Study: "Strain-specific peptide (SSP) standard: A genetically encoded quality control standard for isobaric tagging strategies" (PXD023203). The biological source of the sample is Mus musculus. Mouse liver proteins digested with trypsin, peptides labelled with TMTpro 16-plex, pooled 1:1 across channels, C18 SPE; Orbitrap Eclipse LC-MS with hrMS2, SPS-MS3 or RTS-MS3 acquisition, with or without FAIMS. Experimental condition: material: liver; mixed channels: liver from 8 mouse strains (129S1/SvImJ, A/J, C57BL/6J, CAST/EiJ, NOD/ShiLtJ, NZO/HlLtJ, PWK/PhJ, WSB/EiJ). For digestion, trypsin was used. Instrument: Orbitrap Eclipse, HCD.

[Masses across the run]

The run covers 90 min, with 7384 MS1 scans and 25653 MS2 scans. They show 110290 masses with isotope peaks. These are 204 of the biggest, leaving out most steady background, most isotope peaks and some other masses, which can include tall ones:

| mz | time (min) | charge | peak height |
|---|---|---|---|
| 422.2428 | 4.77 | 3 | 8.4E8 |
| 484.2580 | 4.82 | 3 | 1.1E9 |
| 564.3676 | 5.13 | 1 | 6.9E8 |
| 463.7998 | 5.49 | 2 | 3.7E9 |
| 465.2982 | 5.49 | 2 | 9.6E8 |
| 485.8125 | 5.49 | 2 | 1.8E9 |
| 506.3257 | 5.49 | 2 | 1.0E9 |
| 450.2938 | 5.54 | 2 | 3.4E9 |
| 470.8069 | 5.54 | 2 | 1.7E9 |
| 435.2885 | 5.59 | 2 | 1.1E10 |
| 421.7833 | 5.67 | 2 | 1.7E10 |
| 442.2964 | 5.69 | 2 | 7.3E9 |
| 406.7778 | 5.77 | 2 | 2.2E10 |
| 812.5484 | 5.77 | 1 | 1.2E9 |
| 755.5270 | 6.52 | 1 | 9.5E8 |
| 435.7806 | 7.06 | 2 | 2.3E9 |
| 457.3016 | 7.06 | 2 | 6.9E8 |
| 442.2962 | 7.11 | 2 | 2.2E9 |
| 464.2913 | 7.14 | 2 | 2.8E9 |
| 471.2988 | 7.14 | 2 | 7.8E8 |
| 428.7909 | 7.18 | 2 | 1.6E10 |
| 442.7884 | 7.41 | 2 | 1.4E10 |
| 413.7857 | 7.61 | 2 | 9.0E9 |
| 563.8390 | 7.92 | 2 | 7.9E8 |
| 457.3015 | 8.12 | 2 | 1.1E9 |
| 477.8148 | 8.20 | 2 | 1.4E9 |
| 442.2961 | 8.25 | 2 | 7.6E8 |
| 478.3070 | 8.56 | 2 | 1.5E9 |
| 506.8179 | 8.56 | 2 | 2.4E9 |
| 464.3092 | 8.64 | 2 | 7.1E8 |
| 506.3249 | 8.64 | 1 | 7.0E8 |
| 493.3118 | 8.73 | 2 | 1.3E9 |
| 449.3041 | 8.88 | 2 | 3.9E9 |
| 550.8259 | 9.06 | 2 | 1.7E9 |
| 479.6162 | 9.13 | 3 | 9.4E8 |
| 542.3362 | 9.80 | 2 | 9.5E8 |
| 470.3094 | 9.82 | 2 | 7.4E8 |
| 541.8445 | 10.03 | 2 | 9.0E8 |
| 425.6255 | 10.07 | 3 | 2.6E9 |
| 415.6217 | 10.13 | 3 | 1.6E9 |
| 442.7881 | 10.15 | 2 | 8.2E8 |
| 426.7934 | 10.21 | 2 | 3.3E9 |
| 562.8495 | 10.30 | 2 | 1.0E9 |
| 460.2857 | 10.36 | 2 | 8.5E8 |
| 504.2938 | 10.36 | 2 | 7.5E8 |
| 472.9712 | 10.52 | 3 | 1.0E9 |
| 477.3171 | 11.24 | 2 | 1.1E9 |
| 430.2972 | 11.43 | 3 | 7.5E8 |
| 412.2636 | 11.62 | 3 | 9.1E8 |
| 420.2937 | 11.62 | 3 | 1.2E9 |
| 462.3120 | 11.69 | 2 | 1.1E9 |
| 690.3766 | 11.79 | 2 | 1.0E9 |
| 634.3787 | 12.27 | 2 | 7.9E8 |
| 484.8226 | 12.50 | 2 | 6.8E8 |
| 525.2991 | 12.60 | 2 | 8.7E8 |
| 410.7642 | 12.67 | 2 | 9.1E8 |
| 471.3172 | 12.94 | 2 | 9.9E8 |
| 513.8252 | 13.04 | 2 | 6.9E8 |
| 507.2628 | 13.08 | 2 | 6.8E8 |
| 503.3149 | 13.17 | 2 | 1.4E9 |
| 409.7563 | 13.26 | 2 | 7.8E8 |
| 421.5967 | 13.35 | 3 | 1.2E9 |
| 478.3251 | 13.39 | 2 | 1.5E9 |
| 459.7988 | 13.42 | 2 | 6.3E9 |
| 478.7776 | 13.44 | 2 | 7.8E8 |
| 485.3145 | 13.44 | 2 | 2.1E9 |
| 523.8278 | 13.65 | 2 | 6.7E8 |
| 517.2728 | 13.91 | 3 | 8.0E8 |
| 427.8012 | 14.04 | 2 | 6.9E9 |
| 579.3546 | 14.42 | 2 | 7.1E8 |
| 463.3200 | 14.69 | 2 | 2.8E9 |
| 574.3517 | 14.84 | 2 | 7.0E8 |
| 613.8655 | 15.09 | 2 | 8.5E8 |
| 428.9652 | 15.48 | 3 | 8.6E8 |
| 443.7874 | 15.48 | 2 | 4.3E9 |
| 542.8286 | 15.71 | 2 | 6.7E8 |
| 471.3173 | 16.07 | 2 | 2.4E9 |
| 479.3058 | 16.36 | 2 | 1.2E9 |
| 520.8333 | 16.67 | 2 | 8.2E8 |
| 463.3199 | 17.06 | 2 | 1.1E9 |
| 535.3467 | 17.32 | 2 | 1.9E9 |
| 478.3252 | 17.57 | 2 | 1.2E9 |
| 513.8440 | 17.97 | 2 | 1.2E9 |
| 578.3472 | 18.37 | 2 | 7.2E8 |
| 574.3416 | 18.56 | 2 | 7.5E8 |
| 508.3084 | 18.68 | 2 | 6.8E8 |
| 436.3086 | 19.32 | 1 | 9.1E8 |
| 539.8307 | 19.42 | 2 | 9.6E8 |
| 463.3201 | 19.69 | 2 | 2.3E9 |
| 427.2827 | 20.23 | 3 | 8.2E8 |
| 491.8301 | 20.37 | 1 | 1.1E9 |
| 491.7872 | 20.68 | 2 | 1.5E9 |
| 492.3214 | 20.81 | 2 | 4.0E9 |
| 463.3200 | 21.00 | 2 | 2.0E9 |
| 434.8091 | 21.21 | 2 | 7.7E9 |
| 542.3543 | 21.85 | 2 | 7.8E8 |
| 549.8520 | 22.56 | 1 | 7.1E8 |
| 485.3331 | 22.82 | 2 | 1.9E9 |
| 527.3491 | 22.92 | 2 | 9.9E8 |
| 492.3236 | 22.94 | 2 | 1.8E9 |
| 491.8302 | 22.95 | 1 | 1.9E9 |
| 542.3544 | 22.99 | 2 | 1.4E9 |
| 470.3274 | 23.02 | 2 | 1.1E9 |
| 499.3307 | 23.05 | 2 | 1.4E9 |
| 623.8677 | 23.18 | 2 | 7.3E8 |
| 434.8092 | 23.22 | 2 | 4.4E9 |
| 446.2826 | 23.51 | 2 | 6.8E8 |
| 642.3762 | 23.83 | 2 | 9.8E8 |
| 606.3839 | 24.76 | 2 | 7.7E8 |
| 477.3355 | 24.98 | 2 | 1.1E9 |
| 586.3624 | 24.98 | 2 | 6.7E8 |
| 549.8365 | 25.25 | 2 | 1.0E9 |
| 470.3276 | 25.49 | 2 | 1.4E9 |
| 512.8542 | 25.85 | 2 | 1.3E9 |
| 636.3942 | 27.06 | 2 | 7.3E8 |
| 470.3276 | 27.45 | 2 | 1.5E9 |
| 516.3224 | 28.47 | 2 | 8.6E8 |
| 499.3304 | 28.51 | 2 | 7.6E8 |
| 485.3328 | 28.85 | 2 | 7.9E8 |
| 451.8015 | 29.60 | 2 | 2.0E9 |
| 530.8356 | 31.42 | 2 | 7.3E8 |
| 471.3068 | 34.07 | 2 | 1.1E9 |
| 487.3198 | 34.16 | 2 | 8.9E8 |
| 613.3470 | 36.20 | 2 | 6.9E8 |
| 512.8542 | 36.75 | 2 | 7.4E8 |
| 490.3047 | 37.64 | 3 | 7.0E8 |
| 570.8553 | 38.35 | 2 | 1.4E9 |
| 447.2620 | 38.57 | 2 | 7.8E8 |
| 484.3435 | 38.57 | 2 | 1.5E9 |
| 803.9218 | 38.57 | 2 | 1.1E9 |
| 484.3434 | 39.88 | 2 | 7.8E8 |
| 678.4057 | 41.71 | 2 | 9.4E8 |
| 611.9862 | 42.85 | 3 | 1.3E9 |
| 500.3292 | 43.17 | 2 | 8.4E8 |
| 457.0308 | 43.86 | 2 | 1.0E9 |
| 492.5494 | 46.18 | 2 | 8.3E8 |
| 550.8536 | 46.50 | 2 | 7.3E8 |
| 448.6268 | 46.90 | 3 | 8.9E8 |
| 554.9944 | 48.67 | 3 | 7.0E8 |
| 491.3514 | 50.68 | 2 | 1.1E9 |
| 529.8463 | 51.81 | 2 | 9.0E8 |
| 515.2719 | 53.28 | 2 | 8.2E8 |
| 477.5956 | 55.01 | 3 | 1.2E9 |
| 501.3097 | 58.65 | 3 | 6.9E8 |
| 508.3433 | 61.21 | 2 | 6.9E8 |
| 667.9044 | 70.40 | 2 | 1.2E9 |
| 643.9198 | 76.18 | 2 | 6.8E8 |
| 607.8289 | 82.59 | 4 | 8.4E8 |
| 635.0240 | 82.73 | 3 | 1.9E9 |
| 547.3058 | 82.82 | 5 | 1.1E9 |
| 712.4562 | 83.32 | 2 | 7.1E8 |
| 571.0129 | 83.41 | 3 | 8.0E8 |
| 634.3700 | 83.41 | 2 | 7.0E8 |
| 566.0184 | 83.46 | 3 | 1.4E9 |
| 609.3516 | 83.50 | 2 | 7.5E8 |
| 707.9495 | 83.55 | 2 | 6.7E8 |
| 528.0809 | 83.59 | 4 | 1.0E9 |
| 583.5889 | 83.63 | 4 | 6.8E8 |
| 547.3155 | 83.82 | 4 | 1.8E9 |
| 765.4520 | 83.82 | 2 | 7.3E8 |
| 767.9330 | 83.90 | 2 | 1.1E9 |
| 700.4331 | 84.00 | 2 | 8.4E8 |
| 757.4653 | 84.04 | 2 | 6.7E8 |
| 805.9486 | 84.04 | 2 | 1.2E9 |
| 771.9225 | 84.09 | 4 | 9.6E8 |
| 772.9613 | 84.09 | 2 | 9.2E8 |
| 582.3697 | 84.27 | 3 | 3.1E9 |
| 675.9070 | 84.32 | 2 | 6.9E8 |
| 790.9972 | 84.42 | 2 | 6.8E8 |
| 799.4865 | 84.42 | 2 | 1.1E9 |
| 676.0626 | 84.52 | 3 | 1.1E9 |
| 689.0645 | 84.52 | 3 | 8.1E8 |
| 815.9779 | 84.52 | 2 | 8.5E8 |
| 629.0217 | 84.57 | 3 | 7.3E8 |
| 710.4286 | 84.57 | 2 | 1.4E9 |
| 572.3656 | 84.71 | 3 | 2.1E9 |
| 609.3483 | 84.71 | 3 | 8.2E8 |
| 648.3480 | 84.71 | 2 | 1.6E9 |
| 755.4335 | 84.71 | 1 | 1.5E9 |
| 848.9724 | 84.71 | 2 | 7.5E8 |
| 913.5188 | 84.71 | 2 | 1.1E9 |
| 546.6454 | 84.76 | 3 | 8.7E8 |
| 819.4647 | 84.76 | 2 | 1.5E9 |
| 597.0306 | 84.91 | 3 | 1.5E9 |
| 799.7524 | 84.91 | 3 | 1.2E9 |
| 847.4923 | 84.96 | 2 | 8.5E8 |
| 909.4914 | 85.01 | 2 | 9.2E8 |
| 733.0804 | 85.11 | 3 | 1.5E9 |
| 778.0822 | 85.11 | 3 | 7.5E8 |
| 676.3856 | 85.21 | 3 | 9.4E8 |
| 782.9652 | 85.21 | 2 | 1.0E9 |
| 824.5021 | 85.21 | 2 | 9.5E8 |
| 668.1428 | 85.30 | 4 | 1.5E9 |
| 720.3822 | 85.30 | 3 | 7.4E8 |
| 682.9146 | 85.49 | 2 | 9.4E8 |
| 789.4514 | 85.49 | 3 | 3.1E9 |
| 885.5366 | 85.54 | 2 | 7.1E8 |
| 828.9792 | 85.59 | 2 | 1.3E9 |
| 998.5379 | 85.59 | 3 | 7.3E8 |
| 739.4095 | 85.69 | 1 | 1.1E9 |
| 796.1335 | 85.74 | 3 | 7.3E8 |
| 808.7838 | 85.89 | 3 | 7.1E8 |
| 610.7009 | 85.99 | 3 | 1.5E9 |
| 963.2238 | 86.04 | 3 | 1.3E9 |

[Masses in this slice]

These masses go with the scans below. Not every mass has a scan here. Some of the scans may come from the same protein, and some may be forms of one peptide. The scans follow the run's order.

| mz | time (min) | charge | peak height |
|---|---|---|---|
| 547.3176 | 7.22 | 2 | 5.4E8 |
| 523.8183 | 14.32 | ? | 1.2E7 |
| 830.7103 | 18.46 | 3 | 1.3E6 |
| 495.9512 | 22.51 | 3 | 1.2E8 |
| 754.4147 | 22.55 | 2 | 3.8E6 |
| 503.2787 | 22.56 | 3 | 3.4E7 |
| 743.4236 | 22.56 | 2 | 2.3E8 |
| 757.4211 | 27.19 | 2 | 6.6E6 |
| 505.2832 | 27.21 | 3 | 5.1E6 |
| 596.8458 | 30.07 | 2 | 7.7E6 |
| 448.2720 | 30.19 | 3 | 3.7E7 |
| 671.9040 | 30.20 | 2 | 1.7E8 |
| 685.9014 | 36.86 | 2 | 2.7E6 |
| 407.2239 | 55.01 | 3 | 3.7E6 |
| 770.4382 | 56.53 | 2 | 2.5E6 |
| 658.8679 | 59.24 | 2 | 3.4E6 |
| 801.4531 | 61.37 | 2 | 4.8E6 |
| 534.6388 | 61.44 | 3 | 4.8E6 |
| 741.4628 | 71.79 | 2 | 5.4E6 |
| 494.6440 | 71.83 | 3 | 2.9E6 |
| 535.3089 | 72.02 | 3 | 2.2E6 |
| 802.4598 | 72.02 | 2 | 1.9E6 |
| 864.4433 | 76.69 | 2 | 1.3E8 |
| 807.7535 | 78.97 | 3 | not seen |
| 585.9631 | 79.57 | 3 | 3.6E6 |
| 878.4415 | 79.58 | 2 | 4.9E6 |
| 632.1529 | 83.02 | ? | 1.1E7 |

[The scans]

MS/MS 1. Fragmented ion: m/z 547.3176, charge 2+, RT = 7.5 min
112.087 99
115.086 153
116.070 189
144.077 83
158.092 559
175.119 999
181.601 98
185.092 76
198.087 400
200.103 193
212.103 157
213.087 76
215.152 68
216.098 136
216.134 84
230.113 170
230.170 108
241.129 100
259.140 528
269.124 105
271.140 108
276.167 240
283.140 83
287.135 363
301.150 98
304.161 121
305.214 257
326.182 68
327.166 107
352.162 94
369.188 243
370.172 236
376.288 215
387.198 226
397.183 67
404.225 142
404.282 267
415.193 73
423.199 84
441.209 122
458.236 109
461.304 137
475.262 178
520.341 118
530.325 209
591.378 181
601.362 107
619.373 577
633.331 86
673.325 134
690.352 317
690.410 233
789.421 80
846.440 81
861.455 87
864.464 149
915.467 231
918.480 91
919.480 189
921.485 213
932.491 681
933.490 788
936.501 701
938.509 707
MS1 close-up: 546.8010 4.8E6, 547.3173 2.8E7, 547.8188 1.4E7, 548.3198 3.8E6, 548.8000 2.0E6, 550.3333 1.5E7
Top candidate: (+304.21)-VGSAAQTR
Confidence: 99%
Source protein: ATP synthase F(1) complex subunit alpha, mitochondrial (Atp5f1a, Q03265)
Peak identities:
* 112.087 = imm R-NH3
* 158.092 = y1-NH3
* 175.119 = y1
* 198.087 = int GSA-H2O
* 212.103 = int SAA-H2O
* 216.098 = int GSA
* 230.113 = int SAA
* 259.140 = y2-NH3
* 271.140 = int AAQ
* 276.167 = y2
* 283.140 = int AQT-H2O
* 287.135 = int GSAA
* 301.150 = int AQT
* 305.214 = tag ion
* 376.288 = a1
* 387.198 = y3-NH3
* 404.225 = y3
* 404.282 = b1
* 458.236 = y4-NH3
* 461.304 = b2
* 475.262 = y4
* 520.341 = a3
* 530.325 = b3-H2O
* 591.378 = a4
* 601.362 = b4-H2O
* 619.373 = b4
* 633.331 = y6
* 673.325 = y7-NH3
* 690.352 = y7
* 690.410 = b5

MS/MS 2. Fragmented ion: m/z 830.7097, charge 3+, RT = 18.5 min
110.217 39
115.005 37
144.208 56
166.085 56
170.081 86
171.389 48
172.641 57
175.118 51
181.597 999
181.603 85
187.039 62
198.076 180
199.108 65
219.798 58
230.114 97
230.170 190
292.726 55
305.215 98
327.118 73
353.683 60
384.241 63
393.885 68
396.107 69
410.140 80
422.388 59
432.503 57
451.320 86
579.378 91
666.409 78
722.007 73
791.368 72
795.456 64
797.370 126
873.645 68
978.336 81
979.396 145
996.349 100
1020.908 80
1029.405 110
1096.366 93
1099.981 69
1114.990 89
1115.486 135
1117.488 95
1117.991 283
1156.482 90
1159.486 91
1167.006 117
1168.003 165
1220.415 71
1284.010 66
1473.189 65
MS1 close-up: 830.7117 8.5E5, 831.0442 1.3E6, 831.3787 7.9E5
Top candidate: no reliable match

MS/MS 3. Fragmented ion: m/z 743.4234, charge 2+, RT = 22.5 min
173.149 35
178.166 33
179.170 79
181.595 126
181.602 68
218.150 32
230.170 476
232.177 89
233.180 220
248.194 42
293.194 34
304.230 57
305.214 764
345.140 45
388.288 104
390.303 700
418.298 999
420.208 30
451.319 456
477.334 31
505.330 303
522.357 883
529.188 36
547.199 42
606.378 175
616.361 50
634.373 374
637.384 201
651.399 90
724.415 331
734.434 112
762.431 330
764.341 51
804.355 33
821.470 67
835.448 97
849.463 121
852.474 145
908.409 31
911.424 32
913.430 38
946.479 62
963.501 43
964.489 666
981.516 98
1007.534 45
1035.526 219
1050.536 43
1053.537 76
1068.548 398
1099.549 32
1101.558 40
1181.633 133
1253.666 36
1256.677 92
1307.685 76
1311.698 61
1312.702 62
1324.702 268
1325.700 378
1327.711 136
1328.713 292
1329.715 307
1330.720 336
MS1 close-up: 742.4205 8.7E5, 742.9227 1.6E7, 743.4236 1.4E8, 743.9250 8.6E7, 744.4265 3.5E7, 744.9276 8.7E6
Top candidate: (+304.21)-ISEQSDAK(+304.21)
Confidence: 99%
Source protein: ATP synthase F(1) complex subunit alpha, mitochondrial (Atp5f1a, Q03265)
Peak identities:
* 305.214 = tag ion
* 345.140 = int SEQ
* 390.303 = a1
* 418.298 = b1
* 451.319 = y1
* 477.334 = a2
* 505.330 = b2
* 522.357 = y2
* 606.378 = a3
* 616.361 = b3-H2O
* 634.373 = b3
* 637.384 = y3
* 724.415 = y4
* 734.434 = a4
* 762.431 = b4
* 821.470 = a5
* 835.448 = y5-NH3
* 849.463 = b5
* 852.474 = y5
* 946.479 = b6-H2O
* 963.501 = y6-H2O
* 964.489 = b6
* 981.516 = y6
* 1007.534 = a7
* 1035.526 = b7
* 1050.536 = y7-H2O
* 1068.548 = y7

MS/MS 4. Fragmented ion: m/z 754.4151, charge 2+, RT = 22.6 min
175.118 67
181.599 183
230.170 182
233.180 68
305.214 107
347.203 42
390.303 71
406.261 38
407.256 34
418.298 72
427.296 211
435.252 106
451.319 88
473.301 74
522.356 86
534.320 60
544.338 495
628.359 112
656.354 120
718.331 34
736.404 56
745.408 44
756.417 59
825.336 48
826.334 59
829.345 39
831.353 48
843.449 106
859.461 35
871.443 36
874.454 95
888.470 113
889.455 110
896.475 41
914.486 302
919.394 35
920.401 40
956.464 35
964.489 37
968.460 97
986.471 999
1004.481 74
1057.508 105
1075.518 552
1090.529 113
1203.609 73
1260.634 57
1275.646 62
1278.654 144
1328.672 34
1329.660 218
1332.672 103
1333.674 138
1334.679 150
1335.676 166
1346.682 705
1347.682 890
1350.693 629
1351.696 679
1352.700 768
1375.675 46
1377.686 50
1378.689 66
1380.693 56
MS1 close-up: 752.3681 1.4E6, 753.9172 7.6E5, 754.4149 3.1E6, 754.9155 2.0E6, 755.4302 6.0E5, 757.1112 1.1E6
Against scan 3, this peptide measures about 21.98 Da heavier. Recurring here: scan 3's b1, y1 and y2. Shifted by that mass: that scan's b6 to 986.471, b7 to 1057.508, y5 to 874.454, y7 to 1090.529.
Top candidate: (+304.21)-ISEQSDAK(+304.21) and a sodium ion in place of a proton (+21.982 Da), position not fixed by the fragments
Confidence: 90%
Source protein: ATP synthase F(1) complex subunit alpha, mitochondrial (Atp5f1a, Q03265)
Peak identities:
* 305.214 = tag ion
* 390.303 = a1
* 418.298 = b1
* 451.319 = y1
* 522.356 = y2
* 745.408 = parent-H2O++
* 874.454 = y5
* 968.460 = b6-H2O
* 986.471 = b6
* 1057.508 = b7
* 1090.529 = y7

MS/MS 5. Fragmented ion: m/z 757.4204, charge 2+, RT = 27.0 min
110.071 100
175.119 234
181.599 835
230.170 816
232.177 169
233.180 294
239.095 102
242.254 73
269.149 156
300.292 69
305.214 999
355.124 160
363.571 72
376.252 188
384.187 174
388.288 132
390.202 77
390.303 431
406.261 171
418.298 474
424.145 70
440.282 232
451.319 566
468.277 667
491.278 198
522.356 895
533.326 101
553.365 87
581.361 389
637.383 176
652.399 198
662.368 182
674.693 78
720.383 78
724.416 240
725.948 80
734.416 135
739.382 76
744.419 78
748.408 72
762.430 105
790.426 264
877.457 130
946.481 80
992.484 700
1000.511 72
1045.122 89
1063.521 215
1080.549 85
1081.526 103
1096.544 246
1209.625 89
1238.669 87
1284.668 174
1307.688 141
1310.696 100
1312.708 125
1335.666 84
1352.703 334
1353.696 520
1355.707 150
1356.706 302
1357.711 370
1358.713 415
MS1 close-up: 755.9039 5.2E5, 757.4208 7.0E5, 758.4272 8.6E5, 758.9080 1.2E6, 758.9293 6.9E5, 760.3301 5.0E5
Relative to scan 3, this peptide measures about 27.99 Da heavier. Shared peaks include scan 3's b1, y1, y2, y3 and y4. Shifted by that mass: scan 3's b2 to 533.326, b3 to 662.368, b4 to 790.426, b5 to 877.457, b6 to 992.484.
Top candidate: (+304.21)-IS(+27.99)EQSDAK(+304.21)
Confidence: 90%
Source protein: ATP synthase F(1) complex subunit alpha, mitochondrial (Atp5f1a, Q03265)
Peak identities:
* 305.214 = tag ion
* 390.303 = a1
* 418.298 = b1
* 451.319 = y1
* 522.356 = y2
* 533.326 = b2
* 637.383 = y3
* 662.368 = b3
* 724.416 = y4
* 748.408 = parent-H2O++
* 762.430 = a4
* 790.426 = b4
* 877.457 = b5
* 992.484 = b6
* 1063.521 = b7
* 1096.544 = y7

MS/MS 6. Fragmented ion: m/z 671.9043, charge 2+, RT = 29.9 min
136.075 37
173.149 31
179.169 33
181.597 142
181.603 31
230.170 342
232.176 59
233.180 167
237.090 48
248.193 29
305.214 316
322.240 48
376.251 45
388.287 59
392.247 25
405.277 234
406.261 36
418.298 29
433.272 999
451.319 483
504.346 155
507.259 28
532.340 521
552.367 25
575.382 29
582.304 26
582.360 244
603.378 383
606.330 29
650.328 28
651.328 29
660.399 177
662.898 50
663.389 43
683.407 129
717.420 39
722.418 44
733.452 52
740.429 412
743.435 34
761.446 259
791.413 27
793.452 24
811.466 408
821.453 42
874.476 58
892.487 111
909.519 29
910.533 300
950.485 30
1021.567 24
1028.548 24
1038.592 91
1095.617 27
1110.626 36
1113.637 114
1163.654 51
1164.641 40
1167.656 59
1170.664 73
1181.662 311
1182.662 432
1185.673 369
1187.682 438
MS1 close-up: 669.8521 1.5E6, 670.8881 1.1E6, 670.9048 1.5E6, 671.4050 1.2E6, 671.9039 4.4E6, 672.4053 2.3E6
Top candidate: (+304.21)-QVAGTMK(+304.21)
Confidence: 99%
Source protein: ATP synthase F(1) complex subunit alpha, mitochondrial (Atp5f1a, Q03265)
Peak identities:
* 305.214 = tag ion
* 405.277 = a1
* 433.272 = b1
* 451.319 = y1
* 504.346 = a2
* 532.340 = b2
* 575.382 = a3
* 582.360 = y2
* 603.378 = b3
* 660.399 = b4
* 662.898 = parent-H2O++
* 663.389 = parent-NH3++
* 683.407 = y3
* 722.418 = y4-H2O
* 733.452 = a5
* 740.429 = y4
* 743.435 = b5-H2O
* 761.446 = b5
* 793.452 = y5-H2O
* 811.466 = y5
* 874.476 = b6-H2O
* 892.487 = b6
* 910.533 = y6

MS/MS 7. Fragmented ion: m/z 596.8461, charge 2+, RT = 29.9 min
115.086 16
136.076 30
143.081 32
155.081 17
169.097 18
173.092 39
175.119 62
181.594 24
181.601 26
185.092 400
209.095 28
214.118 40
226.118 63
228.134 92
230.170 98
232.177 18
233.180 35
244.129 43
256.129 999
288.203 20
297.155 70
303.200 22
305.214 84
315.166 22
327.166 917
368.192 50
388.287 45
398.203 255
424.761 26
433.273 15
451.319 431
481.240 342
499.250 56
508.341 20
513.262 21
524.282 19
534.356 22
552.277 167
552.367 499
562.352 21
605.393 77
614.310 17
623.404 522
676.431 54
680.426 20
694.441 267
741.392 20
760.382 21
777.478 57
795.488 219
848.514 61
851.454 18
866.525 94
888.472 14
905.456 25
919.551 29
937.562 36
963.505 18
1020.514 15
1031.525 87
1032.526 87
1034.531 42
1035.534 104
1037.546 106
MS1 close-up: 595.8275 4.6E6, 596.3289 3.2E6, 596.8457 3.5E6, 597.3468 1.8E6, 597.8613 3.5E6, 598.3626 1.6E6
Top candidate: (+42.01)-AAAAATAATK(+304.21)
Confidence: 99%
Source protein: Very-long-chain (3R)-3-hydroxyacyl-CoA dehydratase 2 (Hacd2, Q9D3B1)
Peak identities:
* 115.086 = int AA-CO
* 143.081 = int AA
* 155.081 = int AT-H2O
* 173.092 = int AT
* 185.092 = b2
* 214.118 = int AAA
* 226.118 = int AAT-H2O
* 228.134 = a3
* 244.129 = int AAT
* 256.129 = b3
* 305.214 = tag ion
* 315.166 = int AAAT
* 327.166 = b4
* 398.203 = b5
* 424.761 = y6-H2O++
* 451.319 = y1
* 481.240 = b6-H2O
* 499.250 = b6
* 534.356 = y2-H2O
* 552.277 = b7-H2O
* 552.367 = y2
* 605.393 = y3-H2O
* 623.404 = y3
* 676.431 = y4-H2O
* 694.441 = y4
* 777.478 = y5-H2O
* 795.488 = y5
* 848.514 = y6-H2O
* 866.525 = y6
* 919.551 = y7-H2O
* 937.562 = y7

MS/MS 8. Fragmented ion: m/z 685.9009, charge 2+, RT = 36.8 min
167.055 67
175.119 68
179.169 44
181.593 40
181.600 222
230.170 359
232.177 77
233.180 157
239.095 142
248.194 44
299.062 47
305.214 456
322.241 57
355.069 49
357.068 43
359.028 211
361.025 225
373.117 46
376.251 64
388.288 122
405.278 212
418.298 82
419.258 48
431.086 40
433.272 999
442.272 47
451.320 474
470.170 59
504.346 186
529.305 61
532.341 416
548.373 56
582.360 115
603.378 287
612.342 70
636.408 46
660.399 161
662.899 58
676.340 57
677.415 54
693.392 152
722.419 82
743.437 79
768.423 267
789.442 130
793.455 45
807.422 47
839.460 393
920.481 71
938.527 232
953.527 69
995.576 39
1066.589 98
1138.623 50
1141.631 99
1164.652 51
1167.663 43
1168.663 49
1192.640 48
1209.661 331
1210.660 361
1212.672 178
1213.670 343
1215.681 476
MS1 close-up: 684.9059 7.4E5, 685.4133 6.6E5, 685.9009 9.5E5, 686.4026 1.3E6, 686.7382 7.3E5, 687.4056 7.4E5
Relative to scan 6, the neutral mass is about 27.99 Da heavier. Shared peaks include scan 6's b1, b2, b3, b4, y1 and y2. Moved by the same mass: scan 6's b5 to 789.442, b6 to 920.481, y4 to 768.423, y5 to 839.460, y6 to 938.527.
Top candidate: (+304.21)-QVAGT(+27.99)MK(+304.21)
Confidence: 90%
Source protein: ATP synthase F(1) complex subunit alpha, mitochondrial (Atp5f1a, Q03265)
Peak identities:
* 305.214 = tag ion
* 405.278 = a1
* 433.272 = b1
* 451.320 = y1
* 504.346 = a2
* 532.341 = b2
* 582.360 = y2
* 603.378 = b3
* 660.399 = b4
* 693.392 = y3-H2O
* 768.423 = y4
* 789.442 = b5
* 839.460 = y5
* 920.481 = b6
* 938.527 = y6

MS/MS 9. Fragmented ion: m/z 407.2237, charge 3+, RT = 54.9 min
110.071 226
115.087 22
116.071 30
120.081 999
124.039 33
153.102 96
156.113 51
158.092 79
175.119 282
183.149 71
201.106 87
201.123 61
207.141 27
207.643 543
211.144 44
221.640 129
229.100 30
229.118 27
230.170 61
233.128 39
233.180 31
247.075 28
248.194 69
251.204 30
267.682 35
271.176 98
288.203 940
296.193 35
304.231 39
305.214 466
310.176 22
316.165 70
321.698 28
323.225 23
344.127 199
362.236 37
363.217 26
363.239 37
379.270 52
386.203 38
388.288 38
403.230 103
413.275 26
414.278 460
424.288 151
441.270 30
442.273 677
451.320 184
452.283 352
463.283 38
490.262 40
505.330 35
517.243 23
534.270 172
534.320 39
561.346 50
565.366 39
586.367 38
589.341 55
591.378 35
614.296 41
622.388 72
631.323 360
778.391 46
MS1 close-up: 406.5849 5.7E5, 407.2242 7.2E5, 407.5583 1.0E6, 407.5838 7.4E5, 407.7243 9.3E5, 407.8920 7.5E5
Top candidate: (+304.21)-HFPMDLR
Confidence: 99%
Source protein: Asialoglycoprotein receptor 2 (Asgr2, P24721)
Peak identities:
* 110.071 = imm H
* 120.081 = imm F
* 158.092 = y1-NH3
* 175.119 = y1
* 201.106 = int PM-CO
* 201.123 = int DL-CO
* 221.640 = b1++
* 229.100 = int PM
* 229.118 = int DL
* 247.075 = int MD
* 271.176 = y2-NH3
* 288.203 = y2
* 305.214 = tag ion
* 316.165 = y5++
* 344.127 = int PMD
* 386.203 = y3-NH3
* 403.230 = y3
* 414.278 = a1
* 442.273 = b1
* 517.243 = y4-NH3
* 534.270 = y4
* 561.346 = a2
* 589.341 = b2
* 614.296 = y5-NH3
* 631.323 = y5
* 778.391 = y6

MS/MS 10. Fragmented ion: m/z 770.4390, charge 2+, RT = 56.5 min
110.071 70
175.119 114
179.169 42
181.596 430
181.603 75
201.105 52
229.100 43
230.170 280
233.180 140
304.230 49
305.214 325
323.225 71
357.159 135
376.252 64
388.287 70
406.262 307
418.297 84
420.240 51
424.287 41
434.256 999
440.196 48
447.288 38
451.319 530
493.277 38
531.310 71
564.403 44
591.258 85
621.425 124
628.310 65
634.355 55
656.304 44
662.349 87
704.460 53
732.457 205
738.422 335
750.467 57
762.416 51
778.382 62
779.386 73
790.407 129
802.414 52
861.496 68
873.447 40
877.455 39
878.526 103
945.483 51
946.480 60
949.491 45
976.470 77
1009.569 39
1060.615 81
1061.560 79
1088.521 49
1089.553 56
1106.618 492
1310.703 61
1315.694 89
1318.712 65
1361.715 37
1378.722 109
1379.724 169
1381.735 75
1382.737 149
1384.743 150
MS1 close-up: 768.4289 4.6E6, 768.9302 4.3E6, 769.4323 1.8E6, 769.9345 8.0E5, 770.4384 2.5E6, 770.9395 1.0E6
Top candidate: (+304.21)-EPMQT(+27.99)GIK(+304.21)
Confidence: 85%
Not ruled out: (+304.21)-EPMQT(+27.99)GLK(+304.21) (prob. 5%)
The sequence fits with Ile and with Leu.
Source protein: ATP synthase F(1) complex subunit alpha, mitochondrial (Atp5f1a, Q03265)
Peak identities under the best match:
* 201.105 = int PM-CO
* 229.100 = int PM
* 305.214 = tag ion
* 357.159 = int PMQ
* 406.262 = a1
* 434.256 = b1
* 451.319 = y1
* 531.310 = b2
* 564.403 = y2
* 621.425 = y3
* 634.355 = a3
* 656.304 = int PMQT(+27.99)GI
* 662.349 = b3
* 732.457 = y4-H2O
* 750.467 = y4
* 762.416 = a4
* 790.407 = b4
* 861.496 = y5-NH3
* 878.526 = y5
* 976.470 = b6
* 1009.569 = y6
* 1061.560 = a7
* 1089.553 = b7
* 1106.618 = y7

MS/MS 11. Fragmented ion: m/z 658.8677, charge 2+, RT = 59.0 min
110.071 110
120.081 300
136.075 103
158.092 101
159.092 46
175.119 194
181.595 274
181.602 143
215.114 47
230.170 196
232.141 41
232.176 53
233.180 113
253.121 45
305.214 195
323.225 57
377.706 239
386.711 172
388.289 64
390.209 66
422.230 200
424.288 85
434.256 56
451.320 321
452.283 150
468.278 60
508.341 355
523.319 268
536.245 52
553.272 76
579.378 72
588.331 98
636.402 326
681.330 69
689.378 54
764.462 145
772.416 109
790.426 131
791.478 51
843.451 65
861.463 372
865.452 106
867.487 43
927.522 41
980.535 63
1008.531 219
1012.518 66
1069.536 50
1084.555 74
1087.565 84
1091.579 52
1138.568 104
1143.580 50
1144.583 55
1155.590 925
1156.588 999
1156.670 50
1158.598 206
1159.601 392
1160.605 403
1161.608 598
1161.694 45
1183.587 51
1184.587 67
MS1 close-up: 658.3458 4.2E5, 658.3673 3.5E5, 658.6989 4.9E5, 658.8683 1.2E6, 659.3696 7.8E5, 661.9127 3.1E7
Top candidate: (+304.21)-FAIQYGTGR
Confidence: 99%
Source protein: Napsin-A (Napsa, O09043)
Peak identities:
* 120.081 = imm F
* 136.075 = imm Y
* 158.092 = y1-NH3
* 175.119 = y1
* 215.114 = y2-NH3
* 232.141 = y2
* 305.214 = tag ion
* 390.209 = y4
* 424.288 = a1
* 452.283 = b1
* 523.319 = b2
* 536.245 = y5-NH3
* 553.272 = y5
* 636.402 = b3
* 681.330 = y6
* 764.462 = b4
* 865.452 = y8
* 927.522 = b5

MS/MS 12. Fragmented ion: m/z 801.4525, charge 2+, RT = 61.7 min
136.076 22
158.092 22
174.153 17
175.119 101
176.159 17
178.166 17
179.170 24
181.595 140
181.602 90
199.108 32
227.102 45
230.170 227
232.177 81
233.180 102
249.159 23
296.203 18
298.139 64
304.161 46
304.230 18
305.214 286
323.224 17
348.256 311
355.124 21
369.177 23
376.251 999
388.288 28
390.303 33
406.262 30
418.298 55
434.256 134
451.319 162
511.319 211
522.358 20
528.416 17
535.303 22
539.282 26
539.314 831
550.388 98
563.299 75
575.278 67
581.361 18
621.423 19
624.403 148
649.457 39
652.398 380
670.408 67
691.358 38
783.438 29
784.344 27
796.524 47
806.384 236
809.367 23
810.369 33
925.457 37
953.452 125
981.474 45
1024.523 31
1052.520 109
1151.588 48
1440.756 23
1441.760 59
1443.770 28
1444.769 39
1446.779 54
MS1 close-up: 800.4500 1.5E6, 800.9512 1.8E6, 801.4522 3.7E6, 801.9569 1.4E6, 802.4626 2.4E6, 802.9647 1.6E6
Top candidate: (+304.21)-EEQDFVVK(+304.21)
Confidence: 99%
Source protein: Asialoglycoprotein receptor 2 (Asgr2, P24721)
Peak identities:
* 305.214 = tag ion
* 406.262 = a1
* 434.256 = b1
* 451.319 = y1
* 535.303 = a2
* 550.388 = y2
* 563.299 = b2
* 649.457 = y3
* 691.358 = b3
* 796.524 = y4
* 806.384 = b4
* 925.457 = a5
* 953.452 = b5
* 1024.523 = a6
* 1052.520 = b6
* 1151.588 = b7

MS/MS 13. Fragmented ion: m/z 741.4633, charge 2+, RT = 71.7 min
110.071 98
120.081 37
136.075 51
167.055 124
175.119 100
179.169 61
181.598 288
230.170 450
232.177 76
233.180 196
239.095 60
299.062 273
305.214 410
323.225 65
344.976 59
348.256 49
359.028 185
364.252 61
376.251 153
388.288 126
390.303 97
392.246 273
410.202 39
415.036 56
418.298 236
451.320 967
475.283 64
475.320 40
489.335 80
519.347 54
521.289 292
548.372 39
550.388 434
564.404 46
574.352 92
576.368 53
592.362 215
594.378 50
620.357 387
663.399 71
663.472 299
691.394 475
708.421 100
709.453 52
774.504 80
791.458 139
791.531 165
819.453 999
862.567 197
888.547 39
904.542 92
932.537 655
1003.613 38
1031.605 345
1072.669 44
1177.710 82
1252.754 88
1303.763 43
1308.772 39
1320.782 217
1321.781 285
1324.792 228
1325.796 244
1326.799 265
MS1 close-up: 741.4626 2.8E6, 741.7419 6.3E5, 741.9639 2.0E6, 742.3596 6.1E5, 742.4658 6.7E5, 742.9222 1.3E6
Top candidate: (+304.21)-ST(+27.99)VAQLVK(+304.21)
Confidence: 90%
Source protein: ATP synthase F(1) complex subunit alpha, mitochondrial (Atp5f1a, Q03265)
Peak identities:
* 305.214 = tag ion
* 364.252 = a1
* 392.246 = b1
* 451.320 = y1
* 521.289 = b2
* 550.388 = y2
* 592.362 = a3
* 620.357 = b3
* 663.399 = a4
* 663.472 = y3
* 691.394 = b4
* 774.504 = y4-NH3
* 791.458 = a5
* 791.531 = y4
* 819.453 = b5
* 862.567 = y5
* 904.542 = a6
* 932.537 = b6
* 1003.613 = a7
* 1031.605 = b7
* 1072.669 = y7-H2O

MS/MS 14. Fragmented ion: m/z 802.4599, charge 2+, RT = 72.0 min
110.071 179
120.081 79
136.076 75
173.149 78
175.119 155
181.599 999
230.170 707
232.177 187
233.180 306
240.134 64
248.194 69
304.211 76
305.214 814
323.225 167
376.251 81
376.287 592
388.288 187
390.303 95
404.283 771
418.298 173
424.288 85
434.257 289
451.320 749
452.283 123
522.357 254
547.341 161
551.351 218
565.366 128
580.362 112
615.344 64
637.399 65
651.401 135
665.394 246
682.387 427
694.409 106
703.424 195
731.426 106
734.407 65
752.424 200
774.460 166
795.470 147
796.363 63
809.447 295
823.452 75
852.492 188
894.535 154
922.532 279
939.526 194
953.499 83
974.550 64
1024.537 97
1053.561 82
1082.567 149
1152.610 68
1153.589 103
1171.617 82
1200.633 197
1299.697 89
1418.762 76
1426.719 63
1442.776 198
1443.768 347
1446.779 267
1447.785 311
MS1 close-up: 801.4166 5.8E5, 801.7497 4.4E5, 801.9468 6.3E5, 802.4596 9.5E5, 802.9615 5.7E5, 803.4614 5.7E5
Top candidate: (+304.21)-VFNSGIC(+57.02)AK(+304.21)
Confidence: 99%
Source protein: GTPase IMAP family member 4 (Gimap4, Q99JY3)
Peak identities:
* 120.081 = imm F
* 305.214 = tag ion
* 376.287 = a1
* 404.283 = b1
* 451.320 = y1
* 522.357 = y2
* 551.351 = b2
* 637.399 = a3
* 665.394 = b3
* 682.387 = y3
* 752.424 = b4
* 795.470 = y4
* 809.447 = b5
* 852.492 = y5
* 894.535 = a6
* 922.532 = b6
* 939.526 = y6
* 1053.561 = y7
* 1082.567 = b7
* 1153.589 = b8
* 1200.633 = y8

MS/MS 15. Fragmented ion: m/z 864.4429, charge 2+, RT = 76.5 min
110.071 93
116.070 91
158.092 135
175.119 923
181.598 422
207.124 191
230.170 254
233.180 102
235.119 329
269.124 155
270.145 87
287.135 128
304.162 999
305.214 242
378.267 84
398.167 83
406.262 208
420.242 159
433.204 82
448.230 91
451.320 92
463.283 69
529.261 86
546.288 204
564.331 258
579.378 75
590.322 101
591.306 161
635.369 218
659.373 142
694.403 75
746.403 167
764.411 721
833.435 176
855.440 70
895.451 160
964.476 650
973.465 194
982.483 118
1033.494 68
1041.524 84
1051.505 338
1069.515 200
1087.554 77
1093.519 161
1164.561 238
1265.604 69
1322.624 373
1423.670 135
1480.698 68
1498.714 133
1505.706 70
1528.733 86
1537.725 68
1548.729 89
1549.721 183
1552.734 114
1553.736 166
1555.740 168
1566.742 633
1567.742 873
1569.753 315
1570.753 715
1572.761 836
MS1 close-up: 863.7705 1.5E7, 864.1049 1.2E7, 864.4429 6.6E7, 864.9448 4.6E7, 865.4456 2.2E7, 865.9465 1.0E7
Top candidate: (+304.21)-TGTAEMSSILEER
Confidence: 99%
Source protein: ATP synthase F(1) complex subunit alpha, mitochondrial (Atp5f1a, Q03265)
Peak identities:
* 158.092 = y1-NH3
* 175.119 = y1
* 287.135 = y2-NH3
* 304.162 = y2
* 305.214 = tag ion
* 378.267 = a1
* 406.262 = b1
* 433.204 = y3
* 463.283 = b2
* 529.261 = y4-NH3
* 546.288 = y4
* 564.331 = b3
* 635.369 = b4
* 659.373 = y5
* 746.403 = y6
* 764.411 = b5
* 833.435 = y7
* 855.440 = parent-H2O++
* 895.451 = b6
* 964.476 = y8
* 982.483 = b7
* 1041.524 = a8
* 1051.505 = b8-H2O
* 1069.515 = b8
* 1093.519 = y9
* 1164.561 = y10
* 1265.604 = y11
* 1322.624 = y12

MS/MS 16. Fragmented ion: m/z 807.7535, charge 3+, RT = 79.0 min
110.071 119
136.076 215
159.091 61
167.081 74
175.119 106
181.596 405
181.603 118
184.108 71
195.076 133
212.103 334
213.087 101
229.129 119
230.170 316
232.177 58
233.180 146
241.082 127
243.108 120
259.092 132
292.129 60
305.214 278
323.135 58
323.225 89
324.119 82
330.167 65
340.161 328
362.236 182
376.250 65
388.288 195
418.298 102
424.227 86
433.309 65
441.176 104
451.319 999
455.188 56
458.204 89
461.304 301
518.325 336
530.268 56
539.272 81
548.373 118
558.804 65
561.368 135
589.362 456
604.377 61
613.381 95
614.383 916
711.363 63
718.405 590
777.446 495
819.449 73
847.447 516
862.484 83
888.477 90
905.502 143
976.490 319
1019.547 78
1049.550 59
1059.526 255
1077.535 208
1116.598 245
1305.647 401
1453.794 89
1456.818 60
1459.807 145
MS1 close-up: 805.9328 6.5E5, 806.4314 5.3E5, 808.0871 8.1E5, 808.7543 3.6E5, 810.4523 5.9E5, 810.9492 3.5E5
Top candidate: (+304.21)-GVGAEEETLDPNQYYK(+304.21)
Confidence: 99%
Source protein: Lysine--tRNA ligase (Kars1, Q99MN1)
Peak identities:
* 136.076 = imm Y
* 184.108 = int PN-CO
* 212.103 = int PN
* 213.087 = int DP
* 241.082 = int EE-H2O
* 243.108 = int NQ
* 259.092 = int EE
* 292.129 = int QY
* 305.214 = tag ion
* 330.167 = int TLD
* 340.161 = int PNQ
* 362.236 = b1
* 433.309 = a2
* 451.319 = y1
* 455.188 = int DPNQ
* 461.304 = b2
* 518.325 = b3
* 558.804 = y6++
* 561.368 = a4
* 589.362 = b4
* 614.383 = y2
* 718.405 = b5
* 777.446 = y3
* 819.449 = a6
* 847.447 = b6
* 888.477 = y4-NH3
* 905.502 = y4
* 976.490 = b7
* 1019.547 = y5
* 1059.526 = b8-H2O
* 1077.535 = b8
* 1116.598 = y6
* 1305.647 = b10

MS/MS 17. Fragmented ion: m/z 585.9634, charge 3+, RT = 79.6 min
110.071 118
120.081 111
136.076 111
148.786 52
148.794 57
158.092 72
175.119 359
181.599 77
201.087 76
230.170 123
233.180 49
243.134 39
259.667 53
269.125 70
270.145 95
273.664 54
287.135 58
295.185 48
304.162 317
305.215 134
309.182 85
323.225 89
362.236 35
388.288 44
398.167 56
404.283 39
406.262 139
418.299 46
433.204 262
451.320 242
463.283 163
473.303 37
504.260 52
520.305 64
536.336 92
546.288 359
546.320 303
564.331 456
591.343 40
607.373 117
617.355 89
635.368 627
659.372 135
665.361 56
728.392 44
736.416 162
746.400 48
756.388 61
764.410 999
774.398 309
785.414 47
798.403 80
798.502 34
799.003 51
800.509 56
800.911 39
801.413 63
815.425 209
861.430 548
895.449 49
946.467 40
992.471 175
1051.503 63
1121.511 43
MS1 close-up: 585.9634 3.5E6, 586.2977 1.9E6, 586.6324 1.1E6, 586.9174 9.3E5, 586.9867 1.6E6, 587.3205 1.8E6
Relative to scan 15, the neutral mass is about 28.00 Da heavier. Recurring here: scan 15's b4, b5, b6, y1, y2, y3, y4 and y5. Moved by the same mass: that scan's y6 to 774.398, y7 to 861.430, y8 to 992.471, y9 to 1121.511.
Top candidate: (+304.21)-TGTAEMSS(+27.99)ILEER
Confidence: 85%
Not ruled out: none of these (prob. 15%)
Source protein: ATP synthase F(1) complex subunit alpha, mitochondrial (Atp5f1a, Q03265)
Peak identities:
* 158.092 = y1-NH3
* 175.119 = y1
* 201.087 = int AE
* 243.134 = int LE
* 287.135 = y2-NH3
* 304.162 = y2
* 305.215 = tag ion
* 406.262 = b1
* 433.204 = y3
* 463.283 = b2
* 536.336 = a3
* 546.288 = y4
* 546.320 = b3-H2O
* 564.331 = b3
* 607.373 = a4
* 617.355 = b4-H2O
* 635.368 = b4
* 659.372 = y5
* 736.416 = a5
* 746.400 = b5-H2O
* 756.388 = y6-H2O
* 764.410 = b5
* 774.398 = y6
* 861.430 = y7
* 895.449 = b6
* 992.471 = y8
* 1121.511 = y9

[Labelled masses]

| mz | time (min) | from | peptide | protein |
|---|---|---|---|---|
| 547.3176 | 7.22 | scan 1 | (+304.21)-VGSAAQTR | Atp5f1a |
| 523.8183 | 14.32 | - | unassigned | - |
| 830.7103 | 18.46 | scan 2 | unassigned | - |
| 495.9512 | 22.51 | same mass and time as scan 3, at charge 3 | (+304.21)-ISEQSDAK(+304.21) | Atp5f1a |
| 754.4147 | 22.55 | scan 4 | (+304.21)-ISEQSDAK(+304.21) plus a sodium ion in place of a proton (+21.982 Da), site not determined | Atp5f1a |
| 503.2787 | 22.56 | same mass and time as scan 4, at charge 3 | (+304.21)-ISEQSDAK(+304.21) with a sodium ion in place of a proton (+21.982 Da); the site is not settled | Atp5f1a |
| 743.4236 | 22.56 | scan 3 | (+304.21)-ISEQSDAK(+304.21) | Atp5f1a |
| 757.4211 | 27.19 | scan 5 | (+304.21)-IS(+27.99)EQSDAK(+304.21) | Atp5f1a |
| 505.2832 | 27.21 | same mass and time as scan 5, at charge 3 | (+304.21)-IS(+27.99)EQSDAK(+304.21) | Atp5f1a |
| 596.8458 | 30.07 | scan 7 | (+42.01)-AAAAATAATK(+304.21) | Hacd2 |
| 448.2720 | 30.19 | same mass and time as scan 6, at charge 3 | (+304.21)-QVAGTMK(+304.21) | Atp5f1a |
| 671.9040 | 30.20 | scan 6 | (+304.21)-QVAGTMK(+304.21) | Atp5f1a |
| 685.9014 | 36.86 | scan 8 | (+304.21)-QVAGT(+27.99)MK(+304.21) | Atp5f1a |
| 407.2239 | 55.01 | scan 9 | (+304.21)-HFPMDLR | Asgr2 |
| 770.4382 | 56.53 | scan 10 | (+304.21)-EPMQT(+27.99)GIK(+304.21) | Atp5f1a |
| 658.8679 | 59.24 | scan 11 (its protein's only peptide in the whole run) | (+304.21)-FAIQYGTGR | Napsa (rests on one peptide) |
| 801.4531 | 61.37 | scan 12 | (+304.21)-EEQDFVVK(+304.21) | Asgr2 |
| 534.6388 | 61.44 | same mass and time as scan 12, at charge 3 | (+304.21)-EEQDFVVK(+304.21) | Asgr2 |
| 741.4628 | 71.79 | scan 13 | (+304.21)-ST(+27.99)VAQLVK(+304.21) | Atp5f1a |
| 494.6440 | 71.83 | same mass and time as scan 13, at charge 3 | (+304.21)-ST(+27.99)VAQLVK(+304.21) | Atp5f1a |
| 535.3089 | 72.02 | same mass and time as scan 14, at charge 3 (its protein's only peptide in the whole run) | (+304.21)-VFNSGIC(+57.02)AK(+304.21) | Gimap4 (rests on one peptide) |
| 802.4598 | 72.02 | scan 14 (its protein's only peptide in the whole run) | (+304.21)-VFNSGIC(+57.02)AK(+304.21) | Gimap4 (rests on one peptide) |
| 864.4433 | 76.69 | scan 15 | (+304.21)-TGTAEMSSILEER | Atp5f1a |
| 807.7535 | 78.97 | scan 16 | (+304.21)-GVGAEEETLDPNQYYK(+304.21) | Kars1 |
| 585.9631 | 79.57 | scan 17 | (+304.21)-TGTAEMSS(+27.99)ILEER | Atp5f1a |
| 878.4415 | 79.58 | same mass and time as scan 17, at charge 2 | (+304.21)-TGTAEMSS(+27.99)ILEER | Atp5f1a |
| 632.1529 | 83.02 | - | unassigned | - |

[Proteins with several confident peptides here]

- Scans 1, 3, 4, 5, 6, 8, 10, 13, 15 and 17: 6 peptides of ATP synthase F(1) complex subunit alpha, mitochondrial (Atp5f1a, Q03265). These scans cover residues 46-58, 187-194, 254-261, 417-424, 428-434 and 532-539 of its 553 residues.
- Scans 9 and 12: 2 peptides of Asialoglycoprotein receptor 2 (Asgr2, P24721). These scans cover residues 147-153 and 212-219 of its 301 residues.